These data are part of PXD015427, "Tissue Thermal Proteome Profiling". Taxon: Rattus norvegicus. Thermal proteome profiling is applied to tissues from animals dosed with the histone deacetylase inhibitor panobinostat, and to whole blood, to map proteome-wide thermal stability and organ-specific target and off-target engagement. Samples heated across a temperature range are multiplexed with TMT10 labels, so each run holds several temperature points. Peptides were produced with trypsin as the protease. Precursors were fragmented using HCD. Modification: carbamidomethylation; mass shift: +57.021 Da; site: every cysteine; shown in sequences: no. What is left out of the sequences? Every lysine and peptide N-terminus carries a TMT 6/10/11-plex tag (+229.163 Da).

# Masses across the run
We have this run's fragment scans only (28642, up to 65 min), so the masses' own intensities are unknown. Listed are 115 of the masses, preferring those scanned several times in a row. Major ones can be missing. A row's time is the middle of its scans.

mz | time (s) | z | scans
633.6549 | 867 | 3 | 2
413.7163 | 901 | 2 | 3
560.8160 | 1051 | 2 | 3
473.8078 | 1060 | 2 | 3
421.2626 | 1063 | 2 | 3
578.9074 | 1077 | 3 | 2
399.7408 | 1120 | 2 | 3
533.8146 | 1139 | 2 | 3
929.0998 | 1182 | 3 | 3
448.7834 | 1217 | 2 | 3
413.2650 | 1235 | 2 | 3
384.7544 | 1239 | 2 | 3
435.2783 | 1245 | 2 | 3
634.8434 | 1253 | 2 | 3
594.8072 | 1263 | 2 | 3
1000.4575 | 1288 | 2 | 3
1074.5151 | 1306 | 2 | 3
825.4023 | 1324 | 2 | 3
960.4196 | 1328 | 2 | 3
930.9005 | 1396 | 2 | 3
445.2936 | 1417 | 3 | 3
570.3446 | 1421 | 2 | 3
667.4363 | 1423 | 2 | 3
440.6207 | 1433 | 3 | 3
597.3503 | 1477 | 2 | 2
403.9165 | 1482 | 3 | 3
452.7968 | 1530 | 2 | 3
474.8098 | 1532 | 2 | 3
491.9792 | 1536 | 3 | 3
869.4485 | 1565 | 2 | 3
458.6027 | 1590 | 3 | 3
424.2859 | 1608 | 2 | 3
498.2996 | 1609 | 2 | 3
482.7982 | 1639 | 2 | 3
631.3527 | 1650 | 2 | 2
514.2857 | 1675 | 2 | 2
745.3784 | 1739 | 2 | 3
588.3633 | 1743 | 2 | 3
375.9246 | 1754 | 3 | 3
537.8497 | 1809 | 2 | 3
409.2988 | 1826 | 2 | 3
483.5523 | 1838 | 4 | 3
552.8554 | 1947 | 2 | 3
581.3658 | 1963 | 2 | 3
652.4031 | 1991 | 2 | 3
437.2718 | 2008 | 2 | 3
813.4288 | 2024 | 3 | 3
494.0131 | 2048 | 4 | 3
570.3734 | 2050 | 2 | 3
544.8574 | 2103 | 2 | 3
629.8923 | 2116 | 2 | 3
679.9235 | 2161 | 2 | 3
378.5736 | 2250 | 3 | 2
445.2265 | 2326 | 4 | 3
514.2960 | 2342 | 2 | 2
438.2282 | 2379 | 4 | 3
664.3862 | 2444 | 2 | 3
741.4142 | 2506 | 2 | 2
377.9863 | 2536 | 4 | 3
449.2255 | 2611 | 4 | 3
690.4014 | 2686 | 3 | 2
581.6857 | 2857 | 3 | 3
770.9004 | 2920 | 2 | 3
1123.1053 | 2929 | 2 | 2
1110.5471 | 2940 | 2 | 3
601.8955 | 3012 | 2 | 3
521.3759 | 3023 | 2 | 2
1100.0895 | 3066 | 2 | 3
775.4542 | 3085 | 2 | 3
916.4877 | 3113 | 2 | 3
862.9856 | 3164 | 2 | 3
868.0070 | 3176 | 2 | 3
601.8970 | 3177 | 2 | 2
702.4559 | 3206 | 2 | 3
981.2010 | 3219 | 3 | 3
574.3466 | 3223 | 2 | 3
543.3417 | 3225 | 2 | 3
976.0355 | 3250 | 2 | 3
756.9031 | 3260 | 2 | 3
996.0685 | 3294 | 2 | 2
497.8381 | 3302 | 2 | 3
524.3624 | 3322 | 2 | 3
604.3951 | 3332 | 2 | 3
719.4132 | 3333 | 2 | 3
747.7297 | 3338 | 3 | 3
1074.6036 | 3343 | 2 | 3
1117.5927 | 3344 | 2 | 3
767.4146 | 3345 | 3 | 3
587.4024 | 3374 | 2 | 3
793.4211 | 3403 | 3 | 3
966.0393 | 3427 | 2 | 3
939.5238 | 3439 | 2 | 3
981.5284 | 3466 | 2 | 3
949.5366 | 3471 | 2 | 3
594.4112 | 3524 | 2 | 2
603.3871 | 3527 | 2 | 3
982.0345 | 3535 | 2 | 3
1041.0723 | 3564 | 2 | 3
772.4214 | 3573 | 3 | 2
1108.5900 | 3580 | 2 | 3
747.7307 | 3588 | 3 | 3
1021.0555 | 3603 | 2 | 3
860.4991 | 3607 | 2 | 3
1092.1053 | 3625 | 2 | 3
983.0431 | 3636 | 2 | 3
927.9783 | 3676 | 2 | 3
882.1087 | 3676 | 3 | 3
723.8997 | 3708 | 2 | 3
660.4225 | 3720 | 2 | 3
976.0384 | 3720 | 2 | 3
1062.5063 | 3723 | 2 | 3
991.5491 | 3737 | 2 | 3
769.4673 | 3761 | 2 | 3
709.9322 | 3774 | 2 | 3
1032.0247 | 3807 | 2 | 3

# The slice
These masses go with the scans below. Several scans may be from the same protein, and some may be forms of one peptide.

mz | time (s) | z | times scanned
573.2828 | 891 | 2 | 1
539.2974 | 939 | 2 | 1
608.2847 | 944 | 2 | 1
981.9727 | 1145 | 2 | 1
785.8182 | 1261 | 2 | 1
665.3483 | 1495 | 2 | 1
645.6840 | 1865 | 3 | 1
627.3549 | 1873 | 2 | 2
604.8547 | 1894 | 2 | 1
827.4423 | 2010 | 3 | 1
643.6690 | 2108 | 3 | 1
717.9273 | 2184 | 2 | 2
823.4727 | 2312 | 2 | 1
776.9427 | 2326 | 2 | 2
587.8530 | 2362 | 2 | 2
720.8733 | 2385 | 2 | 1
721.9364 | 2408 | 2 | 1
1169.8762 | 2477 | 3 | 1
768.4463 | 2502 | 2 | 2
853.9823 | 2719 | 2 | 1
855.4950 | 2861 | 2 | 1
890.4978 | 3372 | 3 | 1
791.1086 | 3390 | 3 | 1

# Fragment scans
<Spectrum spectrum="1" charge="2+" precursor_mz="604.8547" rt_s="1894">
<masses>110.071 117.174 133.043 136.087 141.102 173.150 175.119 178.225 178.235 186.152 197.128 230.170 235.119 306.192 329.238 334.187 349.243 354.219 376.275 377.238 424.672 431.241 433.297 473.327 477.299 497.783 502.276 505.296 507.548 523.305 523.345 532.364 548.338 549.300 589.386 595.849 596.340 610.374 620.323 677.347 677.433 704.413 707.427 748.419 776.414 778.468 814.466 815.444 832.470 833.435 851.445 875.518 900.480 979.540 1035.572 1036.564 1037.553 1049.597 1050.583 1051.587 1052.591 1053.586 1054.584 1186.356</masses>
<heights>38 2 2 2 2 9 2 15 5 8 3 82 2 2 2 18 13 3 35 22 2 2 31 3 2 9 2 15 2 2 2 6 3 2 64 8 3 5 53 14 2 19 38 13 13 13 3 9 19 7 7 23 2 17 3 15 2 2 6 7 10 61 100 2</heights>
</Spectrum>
Fragment matches: {"y1 +K": 376.275, "y2 +G": 433.297, "y3 +V": 532.364, "y4 +G": 589.386, "y5 +D": 704.413, "y6 +Q": 832.470, "b1 +F": 377.238, "b2 +Q": 505.296, "b3 +D": 620.323, "b4 +G": 677.347, "b5 +V": 776.414, "b6 +G": 833.435, "y6-H2O": 814.466, "y6-NH3": 815.444, "a1": 349.243, "a2": 477.299, "a5": 748.419, "precursor-H2O(2+)": 595.849, "precursor-NH3(2+)": 596.340, "whole tag": 230.170}
Proposed peptides:
- FQDGVGK (confidence 0.99)

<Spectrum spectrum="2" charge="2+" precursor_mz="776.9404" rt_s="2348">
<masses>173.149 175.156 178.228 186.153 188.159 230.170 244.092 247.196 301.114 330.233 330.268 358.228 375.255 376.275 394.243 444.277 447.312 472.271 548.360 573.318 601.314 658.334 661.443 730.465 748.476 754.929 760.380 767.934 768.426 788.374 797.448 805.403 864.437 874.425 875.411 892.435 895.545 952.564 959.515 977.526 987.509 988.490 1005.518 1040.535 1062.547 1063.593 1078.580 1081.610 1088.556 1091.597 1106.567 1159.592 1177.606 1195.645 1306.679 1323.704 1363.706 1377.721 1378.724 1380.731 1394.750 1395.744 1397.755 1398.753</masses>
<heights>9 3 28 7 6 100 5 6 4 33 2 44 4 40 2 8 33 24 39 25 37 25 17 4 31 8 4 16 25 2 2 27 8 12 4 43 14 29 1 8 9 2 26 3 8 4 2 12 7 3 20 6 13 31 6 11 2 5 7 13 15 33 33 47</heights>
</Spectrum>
Fragment matches: {"y1 +K": 376.275, "y2 +A": 447.312, "y3 +T": 548.360, "y4 +L": 661.443, "y5 +S": 748.476, "y6 +F": 895.545, "y7 +G": 952.564, "y8 +E": 1081.610, "y9 +N": 1195.645, "b1 +Q": 358.228, "b2 +N": 472.271, "b3 +E": 601.314, "b4 +G": 658.334, "b5 +F": 805.403, "b6 +S": 892.435, "b7 +L": 1005.518, "b8 +T": 1106.567, "b9 +A": 1177.606, "y5-H2O": 730.465, "y8-H2O": 1063.593, "b5-NH3": 788.374, "b6-H2O": 874.425, "b6-NH3": 875.411, "b7-H2O": 987.509, "b7-NH3": 988.490, "b8-H2O": 1088.556, "b9-H2O": 1159.592, "a1": 330.233, "a2": 444.277, "a3": 573.318, "a6": 864.437, "a7": 977.526, "precursor-H2O(2+)": 767.934, "precursor-NH3(2+)": 768.426, "NE internal": 244.092, "NEG internal": 301.114, "whole tag": 230.170}
Proposed peptides:
- QNEGFSLTAK (confidence 0.99)

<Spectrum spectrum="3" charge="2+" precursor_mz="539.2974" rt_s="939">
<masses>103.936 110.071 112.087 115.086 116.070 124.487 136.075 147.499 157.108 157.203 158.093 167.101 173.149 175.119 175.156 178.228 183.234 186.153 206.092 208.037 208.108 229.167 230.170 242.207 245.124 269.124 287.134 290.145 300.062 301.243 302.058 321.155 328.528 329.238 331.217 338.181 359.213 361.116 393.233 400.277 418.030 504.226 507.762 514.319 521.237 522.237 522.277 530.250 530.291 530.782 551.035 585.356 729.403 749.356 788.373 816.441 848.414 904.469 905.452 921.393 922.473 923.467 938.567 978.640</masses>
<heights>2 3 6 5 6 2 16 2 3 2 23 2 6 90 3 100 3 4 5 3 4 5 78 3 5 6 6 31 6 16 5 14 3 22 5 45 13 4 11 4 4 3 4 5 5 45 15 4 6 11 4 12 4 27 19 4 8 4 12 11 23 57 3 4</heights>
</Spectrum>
Fragment matches: {"y1 +R": 175.119, "y9": 749.356, "b1 +V": 329.238, "b2 +A": 400.277, "b4 +GG": 514.319, "b5 +A": 585.356, "b7 +SG": 729.403, "b8 +S": 816.441, "y1-H2O": 157.108, "y1-NH3": 158.093, "y2-NH3": 245.124, "a1": 301.243, "precursor-H2O(2+)": 530.291, "precursor-NH3(2+)": 530.782, "Imm-R-NH3": 112.087, "whole tag": 230.170}
Proposed peptides:
- VAGGASGSSR (confidence 0.99)

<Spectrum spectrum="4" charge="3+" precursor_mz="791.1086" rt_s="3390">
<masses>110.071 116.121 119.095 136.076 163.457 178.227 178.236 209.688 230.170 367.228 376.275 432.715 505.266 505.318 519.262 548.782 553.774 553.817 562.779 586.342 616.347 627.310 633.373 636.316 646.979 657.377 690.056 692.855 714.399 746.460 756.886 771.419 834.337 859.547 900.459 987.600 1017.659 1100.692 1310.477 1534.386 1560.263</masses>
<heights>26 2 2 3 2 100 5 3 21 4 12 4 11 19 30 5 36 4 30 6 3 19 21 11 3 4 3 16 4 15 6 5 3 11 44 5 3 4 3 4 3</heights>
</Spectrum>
Fragment matches: {"y1 +K": 376.275, "y2 +E": 505.318, "y3 +Q": 633.373, "y4 +L": 746.460, "y5 +L": 859.547, "y6 +Q": 987.600, "y7 +L": 1100.692, "b3 +QEV": 586.342, "b4 +A": 657.377, "b5 +G": 714.399, "b6 +G": 771.419, "b7 +E": 900.459, "b8(2+) +H": 519.262, "b9(2+) +S": 562.779, "b10(2+) +F": 636.316, "b11(2+) +L": 692.855, "b12(2+) +Q": 756.886, "y3-NH3": 616.347, "b9-H2O(2+)": 553.774, "b10-H2O(2+)": 627.310, "Imm-H": 110.071, "whole tag": 230.170}
Proposed peptides:
- QEVAGGEHSFLQLLQEK (confidence 0.99)

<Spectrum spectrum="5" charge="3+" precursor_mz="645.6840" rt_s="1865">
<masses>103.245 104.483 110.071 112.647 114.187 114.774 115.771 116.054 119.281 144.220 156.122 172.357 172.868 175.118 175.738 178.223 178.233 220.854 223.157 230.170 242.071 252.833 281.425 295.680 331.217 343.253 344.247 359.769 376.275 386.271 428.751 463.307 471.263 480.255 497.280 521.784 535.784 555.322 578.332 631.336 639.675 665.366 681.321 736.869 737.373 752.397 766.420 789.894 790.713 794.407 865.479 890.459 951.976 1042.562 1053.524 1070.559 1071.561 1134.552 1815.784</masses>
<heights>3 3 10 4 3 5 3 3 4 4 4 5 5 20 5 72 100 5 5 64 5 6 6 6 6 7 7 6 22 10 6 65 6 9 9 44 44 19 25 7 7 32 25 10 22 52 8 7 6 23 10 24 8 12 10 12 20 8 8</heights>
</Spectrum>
Fragment matches: {"y1 +K": 376.275, "y2 +S": 463.307, "y3 +D": 578.332, "y4 +S": 665.366, "y5 +S": 752.397, "y6 +I": 865.479, "b1 +R": 386.271, "b6(2+)": 471.263, "b7 +E": 1070.559, "b7(2+)": 535.784, "b11(2+)": 736.869, "b2-NH3": 555.322, "b4-NH3": 766.420, "b7-NH3": 1053.524, "a7": 1042.562, "precursor-H2O(3+)": 639.675, "whole tag": 230.170}
Proposed peptides:
- RWPNTGEISSDSK (confidence 0.99)

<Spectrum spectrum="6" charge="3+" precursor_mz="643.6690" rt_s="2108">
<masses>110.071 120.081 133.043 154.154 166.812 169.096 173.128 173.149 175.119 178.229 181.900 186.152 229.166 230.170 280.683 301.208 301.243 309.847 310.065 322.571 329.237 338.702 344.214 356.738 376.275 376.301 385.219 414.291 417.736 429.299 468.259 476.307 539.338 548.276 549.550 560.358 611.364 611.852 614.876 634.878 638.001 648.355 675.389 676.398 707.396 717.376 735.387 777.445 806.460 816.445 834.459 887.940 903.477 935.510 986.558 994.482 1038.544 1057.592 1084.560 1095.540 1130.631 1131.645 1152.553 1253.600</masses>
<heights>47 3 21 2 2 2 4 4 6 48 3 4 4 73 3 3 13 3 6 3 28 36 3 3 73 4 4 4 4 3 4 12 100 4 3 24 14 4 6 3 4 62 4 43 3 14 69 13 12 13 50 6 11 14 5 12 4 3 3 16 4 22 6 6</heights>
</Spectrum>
Fragment matches: {"y1 +K": 376.275, "y2 +Y": 539.338, "y3 +H": 676.398, "y3(2+)": 338.702, "y4 +T": 777.445, "y5(2+) +G": 417.736, "y6 +T": 935.510, "y6(2+)": 468.259, "y7(2+) +C": 548.276, "b1 +V": 329.237, "b2 +F": 476.307, "b4 +GD": 648.355, "b5 +S": 735.387, "b6 +V": 834.459, "b7 +C": 994.482, "b8 +T": 1095.540, "b9 +G": 1152.553, "b10 +T": 1253.600, "b5-H2O": 717.376, "b6-H2O": 816.445, "a1": 301.243, "a5": 707.396, "a6": 806.460, "Imm-H": 110.071, "Imm-F": 120.081, "Imm-C(cam)": 133.043, "whole tag": 230.170}
Proposed peptides:
- VFGDSVCTGTHYK (confidence 0.99)

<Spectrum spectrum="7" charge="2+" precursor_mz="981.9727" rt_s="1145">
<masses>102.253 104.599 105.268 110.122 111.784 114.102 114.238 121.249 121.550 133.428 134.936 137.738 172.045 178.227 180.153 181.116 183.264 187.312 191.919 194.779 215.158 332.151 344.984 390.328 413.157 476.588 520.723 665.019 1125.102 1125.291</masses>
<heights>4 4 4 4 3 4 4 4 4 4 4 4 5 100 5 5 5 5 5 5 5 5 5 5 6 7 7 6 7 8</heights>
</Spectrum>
Fragment matches: none
Proposed peptides: no confident match

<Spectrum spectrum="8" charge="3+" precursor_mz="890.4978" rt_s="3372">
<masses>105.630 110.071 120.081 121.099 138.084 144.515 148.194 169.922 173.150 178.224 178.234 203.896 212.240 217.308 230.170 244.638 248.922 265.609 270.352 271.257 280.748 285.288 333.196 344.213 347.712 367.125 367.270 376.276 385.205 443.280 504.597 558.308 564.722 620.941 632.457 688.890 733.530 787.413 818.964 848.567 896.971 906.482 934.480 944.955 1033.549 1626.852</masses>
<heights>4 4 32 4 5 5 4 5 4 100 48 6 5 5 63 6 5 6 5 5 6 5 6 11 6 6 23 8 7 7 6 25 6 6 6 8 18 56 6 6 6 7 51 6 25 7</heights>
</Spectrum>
Fragment matches: {"y1 +K": 376.276, "y2 +K": 733.530, "y2(2+)": 367.270, "y3 +D": 848.567, "y8(2+)": 688.890, "y10(2+) +IF": 818.964, "b1 +N": 344.213, "b2 +V": 443.280, "b3 +D": 558.308, "b6 +GTA": 787.413, "b7 +F": 934.480, "b8 +V": 1033.549, "a7": 906.482, "Imm-F": 120.081, "whole tag": 230.170}
Proposed peptides:
- NVDGTAFVIFGVQDEDKK (confidence 0.99)

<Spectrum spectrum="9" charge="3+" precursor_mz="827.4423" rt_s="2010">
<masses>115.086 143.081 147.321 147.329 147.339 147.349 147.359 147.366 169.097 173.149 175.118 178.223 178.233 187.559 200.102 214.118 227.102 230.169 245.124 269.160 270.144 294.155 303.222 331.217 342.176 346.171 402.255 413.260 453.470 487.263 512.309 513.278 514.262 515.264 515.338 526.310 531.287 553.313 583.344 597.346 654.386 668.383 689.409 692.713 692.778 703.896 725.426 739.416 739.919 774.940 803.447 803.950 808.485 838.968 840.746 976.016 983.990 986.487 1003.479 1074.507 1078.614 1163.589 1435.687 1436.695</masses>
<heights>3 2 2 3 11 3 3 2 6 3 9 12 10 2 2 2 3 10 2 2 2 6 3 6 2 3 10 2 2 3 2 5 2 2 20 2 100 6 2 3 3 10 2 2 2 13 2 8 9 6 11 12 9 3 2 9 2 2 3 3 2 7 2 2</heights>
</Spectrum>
Fragment matches: {"y1 +R": 175.118, "y5": 531.287, "y11": 1003.479, "y12 +A": 1074.507, "b1 +T": 331.217, "b2 +A": 402.255, "b3 +L": 515.338, "b6(2+) +PGR": 413.260, "b8(2+) +PE": 526.310, "b10(2+) +AA": 597.346, "b12(2+) +AA": 668.383, "b13(2+) +A": 703.896, "b14(2+) +A": 739.416, "b15(2+) +A": 774.940, "b16(2+) +G": 803.447, "b17(2+) +A": 838.968, "y2-NH3": 245.124, "y3-NH3": 346.171, "y5-H2O": 513.278, "y5-NH3": 514.262, "b6-NH3": 808.485, "b9-NH3(2+)": 553.313, "a1": 303.222, "AA-CO internal": 115.086, "AA internal": 143.081, "PA internal": 169.097, "AAG internal": 200.102, "AAA internal": 214.118, "PE internal": 227.102, "PAT internal": 270.144, "whole tag": 230.169, "b14(2+) 13C": 739.919, "b16(2+) 13C": 803.950}
Proposed peptides:
- TALPGRPEAAAAAAAGAASDPATSR (confidence 0.99)

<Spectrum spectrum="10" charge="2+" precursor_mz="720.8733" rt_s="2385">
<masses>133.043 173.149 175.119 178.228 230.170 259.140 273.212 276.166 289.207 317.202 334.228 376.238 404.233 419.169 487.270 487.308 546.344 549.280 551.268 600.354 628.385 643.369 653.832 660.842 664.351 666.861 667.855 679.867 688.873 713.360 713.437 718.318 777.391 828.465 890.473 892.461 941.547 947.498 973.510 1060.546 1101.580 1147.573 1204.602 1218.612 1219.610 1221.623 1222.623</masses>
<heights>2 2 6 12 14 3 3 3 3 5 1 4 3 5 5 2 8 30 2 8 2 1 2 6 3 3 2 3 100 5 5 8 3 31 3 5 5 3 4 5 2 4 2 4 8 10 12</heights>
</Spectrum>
Fragment matches: {"y1 +R": 175.119, "y2 +T": 276.166, "y4 +IC": 549.280, "y6 +LD": 777.391, "y7 +I": 890.473, "b1 +S": 317.202, "b2 +S": 404.233, "b3 +M[Oxidation]": 551.268, "b4 +I": 664.351, "b6 +LD": 892.461, "y2-NH3": 259.140, "y3-NH3": 419.169, "y8-CH4SO": 973.510, "y9-CH4SO": 1060.546, "b3-CH4SO": 487.270, "b4-CH4SO": 600.354, "b5-CH4SO": 713.437, "b6-CH4SO": 828.465, "b7-CH4SO": 941.547, "b8-CH4SO": 1101.580, "b8-H2O": 1147.573, "a1": 289.207, "a2": 376.238, "precursor-CH4SO(2+)": 688.873, "Imm-C(cam)": 133.043, "whole tag": 230.170}
Proposed peptides:
- SSM[Oxidation]ILDICTR (confidence 0.99)

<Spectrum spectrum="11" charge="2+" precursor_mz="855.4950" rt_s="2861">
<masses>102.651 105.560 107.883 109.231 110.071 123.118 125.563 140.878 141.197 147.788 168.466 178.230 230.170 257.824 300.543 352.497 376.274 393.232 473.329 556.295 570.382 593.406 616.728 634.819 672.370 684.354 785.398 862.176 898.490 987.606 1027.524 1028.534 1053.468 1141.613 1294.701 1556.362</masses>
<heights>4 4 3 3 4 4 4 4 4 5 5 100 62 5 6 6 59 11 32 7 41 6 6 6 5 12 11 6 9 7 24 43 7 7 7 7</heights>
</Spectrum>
Fragment matches: {"y1 +K": 376.274, "y2 +P": 473.329, "y3 +P": 570.382, "b1 +Y": 393.232, "b2 +Y": 556.295, "b3 +Q": 684.354, "b4 +T": 785.398, "b5 +I": 898.490, "b6 +E": 1027.524, "whole tag": 230.170}
Proposed peptides:
- YYQTIEIPPK (confidence 0.99)

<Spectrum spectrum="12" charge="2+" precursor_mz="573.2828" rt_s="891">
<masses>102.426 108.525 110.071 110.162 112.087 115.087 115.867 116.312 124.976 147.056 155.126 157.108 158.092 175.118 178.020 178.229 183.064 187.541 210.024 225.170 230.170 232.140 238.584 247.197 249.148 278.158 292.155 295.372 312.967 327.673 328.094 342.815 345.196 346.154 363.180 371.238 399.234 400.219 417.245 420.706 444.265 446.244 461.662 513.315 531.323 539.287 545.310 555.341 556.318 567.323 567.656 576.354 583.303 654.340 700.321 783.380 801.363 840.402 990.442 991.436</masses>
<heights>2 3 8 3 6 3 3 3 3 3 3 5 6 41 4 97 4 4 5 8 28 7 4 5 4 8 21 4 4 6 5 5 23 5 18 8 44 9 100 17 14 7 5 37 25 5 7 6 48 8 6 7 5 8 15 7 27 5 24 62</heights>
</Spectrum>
Fragment matches: {"y1 +R": 175.118, "y3 +GM": 363.180, "y6 +HAE": 700.321, "y7 +T": 801.363, "b1 +D": 345.196, "b2 +T": 446.244, "b3 +H": 583.303, "b4 +A": 654.340, "b4(2+)": 327.673, "b5 +E": 783.380, "b6 +G": 840.402, "b6(2+)": 420.706, "y1-H2O": 157.108, "y1-NH3": 158.092, "y3-NH3": 346.154, "Imm-H": 110.071, "Imm-R-NH3": 112.087, "whole tag": 230.170}
Proposed peptides:
- DTHAEGMR (confidence 0.99)

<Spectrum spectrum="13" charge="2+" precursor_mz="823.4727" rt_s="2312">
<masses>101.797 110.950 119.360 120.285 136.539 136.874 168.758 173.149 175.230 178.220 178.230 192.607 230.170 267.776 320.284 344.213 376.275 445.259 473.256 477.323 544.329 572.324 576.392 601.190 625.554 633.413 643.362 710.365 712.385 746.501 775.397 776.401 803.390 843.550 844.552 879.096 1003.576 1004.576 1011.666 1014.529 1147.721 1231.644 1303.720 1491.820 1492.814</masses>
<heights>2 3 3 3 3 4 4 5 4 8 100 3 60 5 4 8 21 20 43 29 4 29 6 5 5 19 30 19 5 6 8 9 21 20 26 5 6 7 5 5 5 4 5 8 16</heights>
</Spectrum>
Fragment matches: {"y1 +K": 376.275, "y2 +T": 477.323, "y3 +V": 576.392, "y4 +G": 633.413, "y5 +L": 746.501, "y6 +P": 843.550, "y7 +C": 1003.576, "b1 +N": 344.213, "b2 +E": 473.256, "b3 +V": 572.324, "b4 +A": 643.362, "b5 +C": 803.390, "a2": 445.259, "a3": 544.329, "a5": 775.397, "whole tag": 230.170, "y7 13C": 1004.576}
Proposed peptides:
- NEVACPLGVTK (confidence 0.99)

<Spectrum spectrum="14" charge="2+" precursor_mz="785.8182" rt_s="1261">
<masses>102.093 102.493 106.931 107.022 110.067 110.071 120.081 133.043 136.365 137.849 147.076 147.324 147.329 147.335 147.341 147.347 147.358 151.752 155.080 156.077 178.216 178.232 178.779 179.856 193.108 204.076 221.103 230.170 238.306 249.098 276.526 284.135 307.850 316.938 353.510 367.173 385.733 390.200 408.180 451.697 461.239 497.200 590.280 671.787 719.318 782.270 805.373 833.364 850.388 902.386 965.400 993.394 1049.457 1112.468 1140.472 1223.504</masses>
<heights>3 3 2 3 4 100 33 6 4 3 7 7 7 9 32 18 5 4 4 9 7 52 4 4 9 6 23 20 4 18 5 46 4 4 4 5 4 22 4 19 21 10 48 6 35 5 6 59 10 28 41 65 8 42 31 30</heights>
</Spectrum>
Fragment matches: {"y1 +Q": 147.076, "y2 +H": 284.135, "b1 +C": 390.200, "b2 +A": 461.239, "b3 +E": 590.280, "b4 +E": 719.318, "b5 +N": 833.364, "b6 +C": 993.394, "b7 +F": 1140.472, "y3-CH4SO": 367.173, "b8-CH4SO": 1223.504, "a5": 805.373, "a6": 965.400, "a7": 1112.468, "Imm-H": 110.071, "Imm-F": 120.081, "Imm-C(cam)": 133.043, "whole tag": 230.170}
Proposed peptides:
- CAEENCFM[Oxidation]HQ (confidence 0.99)

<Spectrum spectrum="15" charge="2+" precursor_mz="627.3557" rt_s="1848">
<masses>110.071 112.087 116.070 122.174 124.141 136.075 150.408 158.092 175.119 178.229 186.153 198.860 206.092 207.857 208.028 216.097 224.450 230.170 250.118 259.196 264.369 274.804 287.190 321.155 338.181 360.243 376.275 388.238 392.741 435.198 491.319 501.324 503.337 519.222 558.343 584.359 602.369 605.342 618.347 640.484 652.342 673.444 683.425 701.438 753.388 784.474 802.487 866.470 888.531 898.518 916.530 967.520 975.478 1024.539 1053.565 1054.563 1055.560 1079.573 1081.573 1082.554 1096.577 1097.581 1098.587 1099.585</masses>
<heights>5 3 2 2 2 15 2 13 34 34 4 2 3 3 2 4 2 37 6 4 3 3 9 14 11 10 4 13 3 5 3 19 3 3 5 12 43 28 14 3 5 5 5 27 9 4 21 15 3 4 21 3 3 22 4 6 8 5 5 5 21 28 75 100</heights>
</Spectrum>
Fragment matches: {"y1 +R": 175.119, "y2 +Y": 338.181, "y5 +VTN": 652.342, "y6 +T": 753.388, "y7 +L": 866.470, "y8 +T": 967.520, "b1 +G": 287.190, "b2 +T": 388.238, "b3 +L": 501.324, "b4 +T": 602.369, "b5 +V": 701.438, "b6 +T": 802.487, "b7 +N": 916.530, "y1-NH3": 158.092, "y2-NH3": 321.155, "y3-NH3": 435.198, "b4-H2O": 584.359, "b5-H2O": 683.425, "b6-H2O": 784.474, "b7-H2O": 898.518, "a1": 259.196, "a2": 360.243, "a5": 673.444, "a7": 888.531, "precursor-H2O(2+)": 618.347, "TN internal": 216.097, "Imm-R-NH3": 112.087, "Imm-Y": 136.075, "whole tag": 230.170}
Proposed peptides:
- GTLTVTNYR (confidence 0.99)

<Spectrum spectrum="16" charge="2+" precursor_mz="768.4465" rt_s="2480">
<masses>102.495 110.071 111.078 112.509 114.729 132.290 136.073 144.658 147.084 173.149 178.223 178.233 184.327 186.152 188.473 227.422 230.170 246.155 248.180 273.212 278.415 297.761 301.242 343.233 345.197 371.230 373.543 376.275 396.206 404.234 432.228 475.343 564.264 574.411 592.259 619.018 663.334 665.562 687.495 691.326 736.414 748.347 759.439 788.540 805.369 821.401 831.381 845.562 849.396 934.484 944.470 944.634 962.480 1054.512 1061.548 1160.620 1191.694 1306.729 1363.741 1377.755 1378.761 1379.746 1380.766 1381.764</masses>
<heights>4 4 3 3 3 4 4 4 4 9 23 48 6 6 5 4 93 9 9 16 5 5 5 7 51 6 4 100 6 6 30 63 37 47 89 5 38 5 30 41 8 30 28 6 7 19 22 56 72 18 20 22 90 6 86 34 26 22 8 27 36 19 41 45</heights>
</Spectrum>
Fragment matches: {"y1 +K": 376.275, "y2 +V": 475.343, "y3 +V": 574.411, "y4 +L": 687.495, "y5 +T": 788.540, "y6 +G": 845.562, "y7 +V": 944.634, "y9 +SC": 1191.694, "b1 +D": 345.197, "b2 +S": 432.228, "b3 +C": 592.259, "b4 +V": 691.326, "b5 +G": 748.347, "b6 +T": 849.396, "b7 +L": 962.480, "b8 +V": 1061.548, "b9 +V": 1160.620, "b6-H2O": 831.381, "b7-H2O": 944.470, "a2": 404.234, "a3": 564.264, "a4": 663.334, "a6": 821.401, "a7": 934.484, "precursor-H2O(2+)": 759.439, "VGTL internal": 371.230, "whole tag": 230.170}
Proposed peptides:
- DSCVGTLVVK (confidence 0.99)

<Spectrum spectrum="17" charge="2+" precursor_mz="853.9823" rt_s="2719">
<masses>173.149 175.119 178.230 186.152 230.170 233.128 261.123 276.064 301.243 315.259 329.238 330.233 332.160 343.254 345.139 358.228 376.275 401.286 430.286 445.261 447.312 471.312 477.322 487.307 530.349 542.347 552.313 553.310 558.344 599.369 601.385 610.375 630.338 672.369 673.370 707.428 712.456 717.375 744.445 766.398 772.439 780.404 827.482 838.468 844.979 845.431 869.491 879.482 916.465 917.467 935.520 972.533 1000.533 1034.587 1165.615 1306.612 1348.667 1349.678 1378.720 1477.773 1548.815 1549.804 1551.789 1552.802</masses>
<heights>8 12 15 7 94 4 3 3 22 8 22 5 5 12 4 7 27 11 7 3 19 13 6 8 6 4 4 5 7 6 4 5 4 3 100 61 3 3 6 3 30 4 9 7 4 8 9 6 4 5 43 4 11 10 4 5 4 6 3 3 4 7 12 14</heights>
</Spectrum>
Fragment matches: {"y1 +K": 376.275, "y2 +A": 447.312, "y3 +Y": 610.375, "y4 +P": 707.428, "y5 +M": 838.468, "y6 +P": 935.520, "y7 +V": 1034.587, "y11": 1378.720, "b1 +V": 329.238, "b2 +T": 430.286, "b3 +G": 487.307, "b4 +A": 558.344, "b5 +D": 673.370, "b6 +V": 772.439, "b7 +P": 869.491, "b8 +M": 1000.533, "y10-H2O(2+)": 630.338, "a1": 301.243, "a4": 530.349, "a6": 744.445, "a8": 972.533, "precursor-H2O(2+)": 844.979, "PY-CO internal": 233.128, "PY internal": 261.123, "PYA internal": 332.160, "TGAD internal": 345.139, "whole tag": 230.170}
Proposed peptides:
- VTGADVPMPYAK (confidence 0.99)
Apparently also in the isolation window: QSNASQALCDIIR (2+, m/z 852.95): y1 175.119, y3 401.286, b2 445.261, b5 717.375, b6 845.431, b7 916.465

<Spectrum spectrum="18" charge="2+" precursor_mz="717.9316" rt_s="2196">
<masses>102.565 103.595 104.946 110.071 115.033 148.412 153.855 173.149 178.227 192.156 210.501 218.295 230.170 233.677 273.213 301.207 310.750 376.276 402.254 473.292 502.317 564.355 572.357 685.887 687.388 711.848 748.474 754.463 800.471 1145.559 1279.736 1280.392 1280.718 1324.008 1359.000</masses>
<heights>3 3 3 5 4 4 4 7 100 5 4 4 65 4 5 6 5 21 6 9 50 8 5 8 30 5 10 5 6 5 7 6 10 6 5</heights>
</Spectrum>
Fragment matches: {"y1 +K": 376.276, "y3 +TS": 564.355, "y5 +IA": 748.474, "b1 +A": 301.207, "b2 +T": 402.254, "b3 +A": 473.292, "b4 +V": 572.357, "b5 +D": 687.388, "b6 +I": 800.471, "a1": 273.213, "whole tag": 230.170}
Proposed peptides:
- ATAVDIATSK (confidence 0.99)

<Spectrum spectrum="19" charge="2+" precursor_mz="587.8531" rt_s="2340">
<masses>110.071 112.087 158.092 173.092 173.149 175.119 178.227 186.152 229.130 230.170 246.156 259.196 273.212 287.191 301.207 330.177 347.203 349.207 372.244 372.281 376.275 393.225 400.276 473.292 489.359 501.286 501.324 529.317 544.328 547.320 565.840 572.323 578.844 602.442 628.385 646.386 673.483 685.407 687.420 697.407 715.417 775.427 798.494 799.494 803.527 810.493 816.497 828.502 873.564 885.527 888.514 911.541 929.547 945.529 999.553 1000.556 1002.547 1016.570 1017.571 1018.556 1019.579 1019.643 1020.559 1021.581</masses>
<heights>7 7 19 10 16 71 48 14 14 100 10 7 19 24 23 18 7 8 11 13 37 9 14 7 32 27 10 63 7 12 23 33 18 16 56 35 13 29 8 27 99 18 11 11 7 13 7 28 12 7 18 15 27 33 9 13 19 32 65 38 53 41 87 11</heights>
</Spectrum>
Fragment matches: {"y1 +R": 175.119, "y2 +A": 246.156, "y3 +T": 347.203, "y5 +SI": 547.320, "y6 +V": 646.386, "y7 +E": 775.427, "y8 +L": 888.514, "b1 +G": 287.191, "b2 +L": 400.276, "b3 +E": 529.317, "b4 +V": 628.385, "b5 +S": 715.417, "b6 +I": 828.502, "b7 +T": 929.547, "y1-NH3": 158.092, "y2-NH3": 229.130, "y3-NH3": 330.177, "b5-H2O": 697.407, "b6-H2O": 810.493, "b7-H2O": 911.541, "a1": 259.196, "a2": 372.281, "a3": 501.324, "a5": 687.420, "precursor-H2O(2+)": 578.844, "Imm-R-NH3": 112.087, "whole tag": 230.170}
Proposed peptides:
- GLEVSITAR (confidence 0.99)

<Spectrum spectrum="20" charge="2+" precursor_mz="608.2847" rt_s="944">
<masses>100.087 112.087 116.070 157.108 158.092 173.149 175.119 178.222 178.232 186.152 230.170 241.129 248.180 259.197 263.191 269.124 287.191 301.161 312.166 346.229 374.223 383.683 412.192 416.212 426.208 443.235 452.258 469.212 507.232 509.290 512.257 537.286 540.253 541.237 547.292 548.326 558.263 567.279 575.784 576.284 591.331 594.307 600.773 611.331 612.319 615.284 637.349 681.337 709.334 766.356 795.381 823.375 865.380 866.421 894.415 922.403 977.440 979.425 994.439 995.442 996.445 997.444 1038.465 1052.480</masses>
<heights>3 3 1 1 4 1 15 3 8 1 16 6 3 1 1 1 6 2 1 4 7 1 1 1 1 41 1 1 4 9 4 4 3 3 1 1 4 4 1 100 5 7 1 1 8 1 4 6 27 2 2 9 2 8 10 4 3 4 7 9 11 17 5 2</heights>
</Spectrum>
Fragment matches: {"y1 +R": 175.119, "y5": 507.232, "b1 +G": 287.191, "b2 +S": 374.223, "b3 +Y": 537.286, "b4 +G": 594.307, "b5 +N[Deamidated]": 709.334, "b6 +G": 766.356, "b7 +G": 823.375, "b8 +A": 894.415, "y1-H2O": 157.108, "y1-NH3": 158.092, "y5-CH4SO": 443.235, "y6-CH4SO": 558.263, "y7-CH4SO": 615.284, "y9-CH4SO": 865.380, "a1": 259.197, "a2": 346.229, "a3": 509.290, "a5": 681.337, "a7": 795.381, "a8": 866.421, "precursor-CH4SO(2+)": 576.284, "Imm-R-NH3": 112.087, "whole tag": 230.170}
Proposed peptides:
- GSYGN[Deamidated]GGAM[Oxidation]R (confidence 0.99)

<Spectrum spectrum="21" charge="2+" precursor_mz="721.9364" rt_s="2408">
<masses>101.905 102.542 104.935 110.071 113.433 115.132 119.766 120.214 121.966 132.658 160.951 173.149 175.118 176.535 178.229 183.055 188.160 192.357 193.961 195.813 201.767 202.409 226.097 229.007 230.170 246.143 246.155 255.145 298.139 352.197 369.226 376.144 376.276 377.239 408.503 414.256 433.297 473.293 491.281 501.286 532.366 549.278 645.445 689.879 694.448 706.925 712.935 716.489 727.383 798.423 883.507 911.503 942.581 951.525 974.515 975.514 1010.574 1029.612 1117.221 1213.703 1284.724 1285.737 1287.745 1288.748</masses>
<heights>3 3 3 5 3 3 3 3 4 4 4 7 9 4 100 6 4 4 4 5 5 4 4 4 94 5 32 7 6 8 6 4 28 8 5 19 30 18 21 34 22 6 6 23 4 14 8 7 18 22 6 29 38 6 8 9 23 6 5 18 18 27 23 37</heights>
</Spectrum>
Fragment matches: {"y1 +K": 376.276, "y2 +G": 433.297, "y3 +V": 532.366, "y4 +L": 645.445, "y5 +A": 716.489, "y7 +PE": 942.581, "y8 +S": 1029.612, "b2 +PS": 414.256, "b3 +S": 501.286, "b5 +PE": 727.383, "b6 +A": 798.423, "b7 +L": 911.503, "b8 +V": 1010.574, "a3": 473.293, "a7": 883.507, "precursor-H2O(2+)": 712.935, "PEA internal": 298.139, "whole tag": 230.170}
Proposed peptides:
- PSSPEALVGK (confidence 0.99)

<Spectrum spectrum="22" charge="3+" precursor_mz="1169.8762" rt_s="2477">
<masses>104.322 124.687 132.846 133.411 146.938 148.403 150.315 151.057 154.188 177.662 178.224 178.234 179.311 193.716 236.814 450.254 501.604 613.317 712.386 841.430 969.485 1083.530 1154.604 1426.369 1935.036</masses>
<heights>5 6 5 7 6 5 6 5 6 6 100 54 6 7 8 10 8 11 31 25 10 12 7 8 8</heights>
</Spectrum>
Fragment matches: {"b2 +GY": 450.254, "b3 +Y": 613.317, "b4 +V": 712.386, "b5 +E": 841.430, "b6 +Q": 969.485, "b7 +N": 1083.530}
Proposed peptides:
- GYYVEQNVSSSSDIVTM[Oxidation]EEGASM[Oxidation]EEVHLR (confidence 0.60)
- anything else (confidence 0.40)

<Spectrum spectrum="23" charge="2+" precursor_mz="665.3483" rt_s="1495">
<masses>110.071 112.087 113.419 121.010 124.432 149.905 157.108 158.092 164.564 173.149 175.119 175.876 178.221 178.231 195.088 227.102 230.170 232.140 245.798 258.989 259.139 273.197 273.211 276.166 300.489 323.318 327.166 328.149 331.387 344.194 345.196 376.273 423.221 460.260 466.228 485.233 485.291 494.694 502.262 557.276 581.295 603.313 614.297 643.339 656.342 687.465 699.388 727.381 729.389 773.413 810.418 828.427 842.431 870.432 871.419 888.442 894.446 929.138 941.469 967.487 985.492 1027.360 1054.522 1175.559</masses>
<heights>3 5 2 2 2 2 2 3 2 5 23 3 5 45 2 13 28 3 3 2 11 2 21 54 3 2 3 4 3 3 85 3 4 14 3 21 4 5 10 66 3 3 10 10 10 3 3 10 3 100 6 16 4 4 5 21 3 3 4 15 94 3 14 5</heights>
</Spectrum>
Fragment matches: {"y1 +R": 175.119, "y2 +T": 276.166, "y4 +PE": 502.262, "y5 +T": 603.313, "y7 +GL": 773.413, "y8 +N[Deamidated]": 888.442, "y9 +P": 985.492, "b1 +D": 345.196, "b3 +PN[Deamidated]": 557.276, "b4 +G": 614.297, "b5 +L": 727.381, "b6 +T": 828.427, "b8 +PE": 1054.522, "y1-H2O": 157.108, "y1-NH3": 158.092, "y2-NH3": 259.139, "y4-NH3": 485.233, "y8-H2O": 870.432, "y8-NH3": 871.419, "y9-H2O": 967.487, "b6-H2O": 810.418, "a5": 699.388, "precursor-H2O(2+)": 656.342, "PE internal": 227.102, "TPE internal": 328.149, "PN[Deamidated]GLTP internal": 581.295, "Imm-R-NH3": 112.087, "whole tag": 230.170}
Proposed peptides:
- DPN[Deamidated]GLTPETR (confidence 0.99)

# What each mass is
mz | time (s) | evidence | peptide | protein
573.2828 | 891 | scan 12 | DTHAEGMR | Kif15
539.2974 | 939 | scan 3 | VAGGASGSSR | Mtmr1
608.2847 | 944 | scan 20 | GSYGN[Deamidated]GGAM[Oxidation]R | Adprs
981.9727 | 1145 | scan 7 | unassigned | -
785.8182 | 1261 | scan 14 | CAEENCFM[Oxidation]HQ | C3
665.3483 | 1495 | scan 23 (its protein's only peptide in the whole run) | DPN[Deamidated]GLTPETR | Rbp4 (rests on one peptide)
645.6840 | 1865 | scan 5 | RWPNTGEISSDSK | KIAA1210 homolog (F1M9V4)
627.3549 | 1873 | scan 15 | GTLTVTNYR | a variant or close relative of Mtmr1
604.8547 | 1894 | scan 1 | FQDGVGK | Crot
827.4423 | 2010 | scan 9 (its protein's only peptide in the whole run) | TALPGRPEAAAAAAAGAASDPATSR | Naa30 (rests on one peptide)
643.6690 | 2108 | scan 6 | VFGDSVCTGTHYK | Radil
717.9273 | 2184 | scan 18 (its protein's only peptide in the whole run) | ATAVDIATSK | Hspa12a (rests on one peptide)
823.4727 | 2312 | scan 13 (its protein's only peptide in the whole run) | NEVACPLGVTK | Tdrd1 (rests on one peptide)
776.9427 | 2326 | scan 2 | QNEGFSLTAK | C3
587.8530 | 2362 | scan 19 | GLEVSITAR | C3
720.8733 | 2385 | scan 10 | SSM[Oxidation]ILDICTR | C3
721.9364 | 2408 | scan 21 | PSSPEALVGK | C3
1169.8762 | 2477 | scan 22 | GYYVEQNVSSSSDIVTM[Oxidation]EEGASM[Oxidation]EEVHLR (uncertain) | KIAA1210 homolog (F1M9V4), if the peptide is right
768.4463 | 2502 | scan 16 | DSCVGTLVVK | C3
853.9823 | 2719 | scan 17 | VTGADVPMPYAK | Pdhb
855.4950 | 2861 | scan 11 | YYQTIEIPPK | C3
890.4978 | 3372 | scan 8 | NVDGTAFVIFGVQDEDKK | C3
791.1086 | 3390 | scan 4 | QEVAGGEHSFLQLLQEK | KIAA1210 homolog (F1M9V4)

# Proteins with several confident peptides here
- Scans 2, 8, 10, 11, 14, 16, 19 and 21: 8 peptides of Complement C3 (C3, P01026). These scans cover residues 250-258, 264-281, 313-322, 556-565, 882-891, 1326-1335, 1382-1391 and 1513-1522 of its 1663 residues.
- Scans 3 and 15: 2 peptides of phosphatidylinositol-3,5-bisphosphate 3-phosphatase (Mtmr1, A0A8I5Y1D5) or of its close relatives.
- Scans 4 and 5: 2 peptides of KIAA1210 homolog (Kiaa1210, F1M9V4). These scans cover residues 380-396 and 559-571 of its 2055 residues. Scan 22 may belong here too.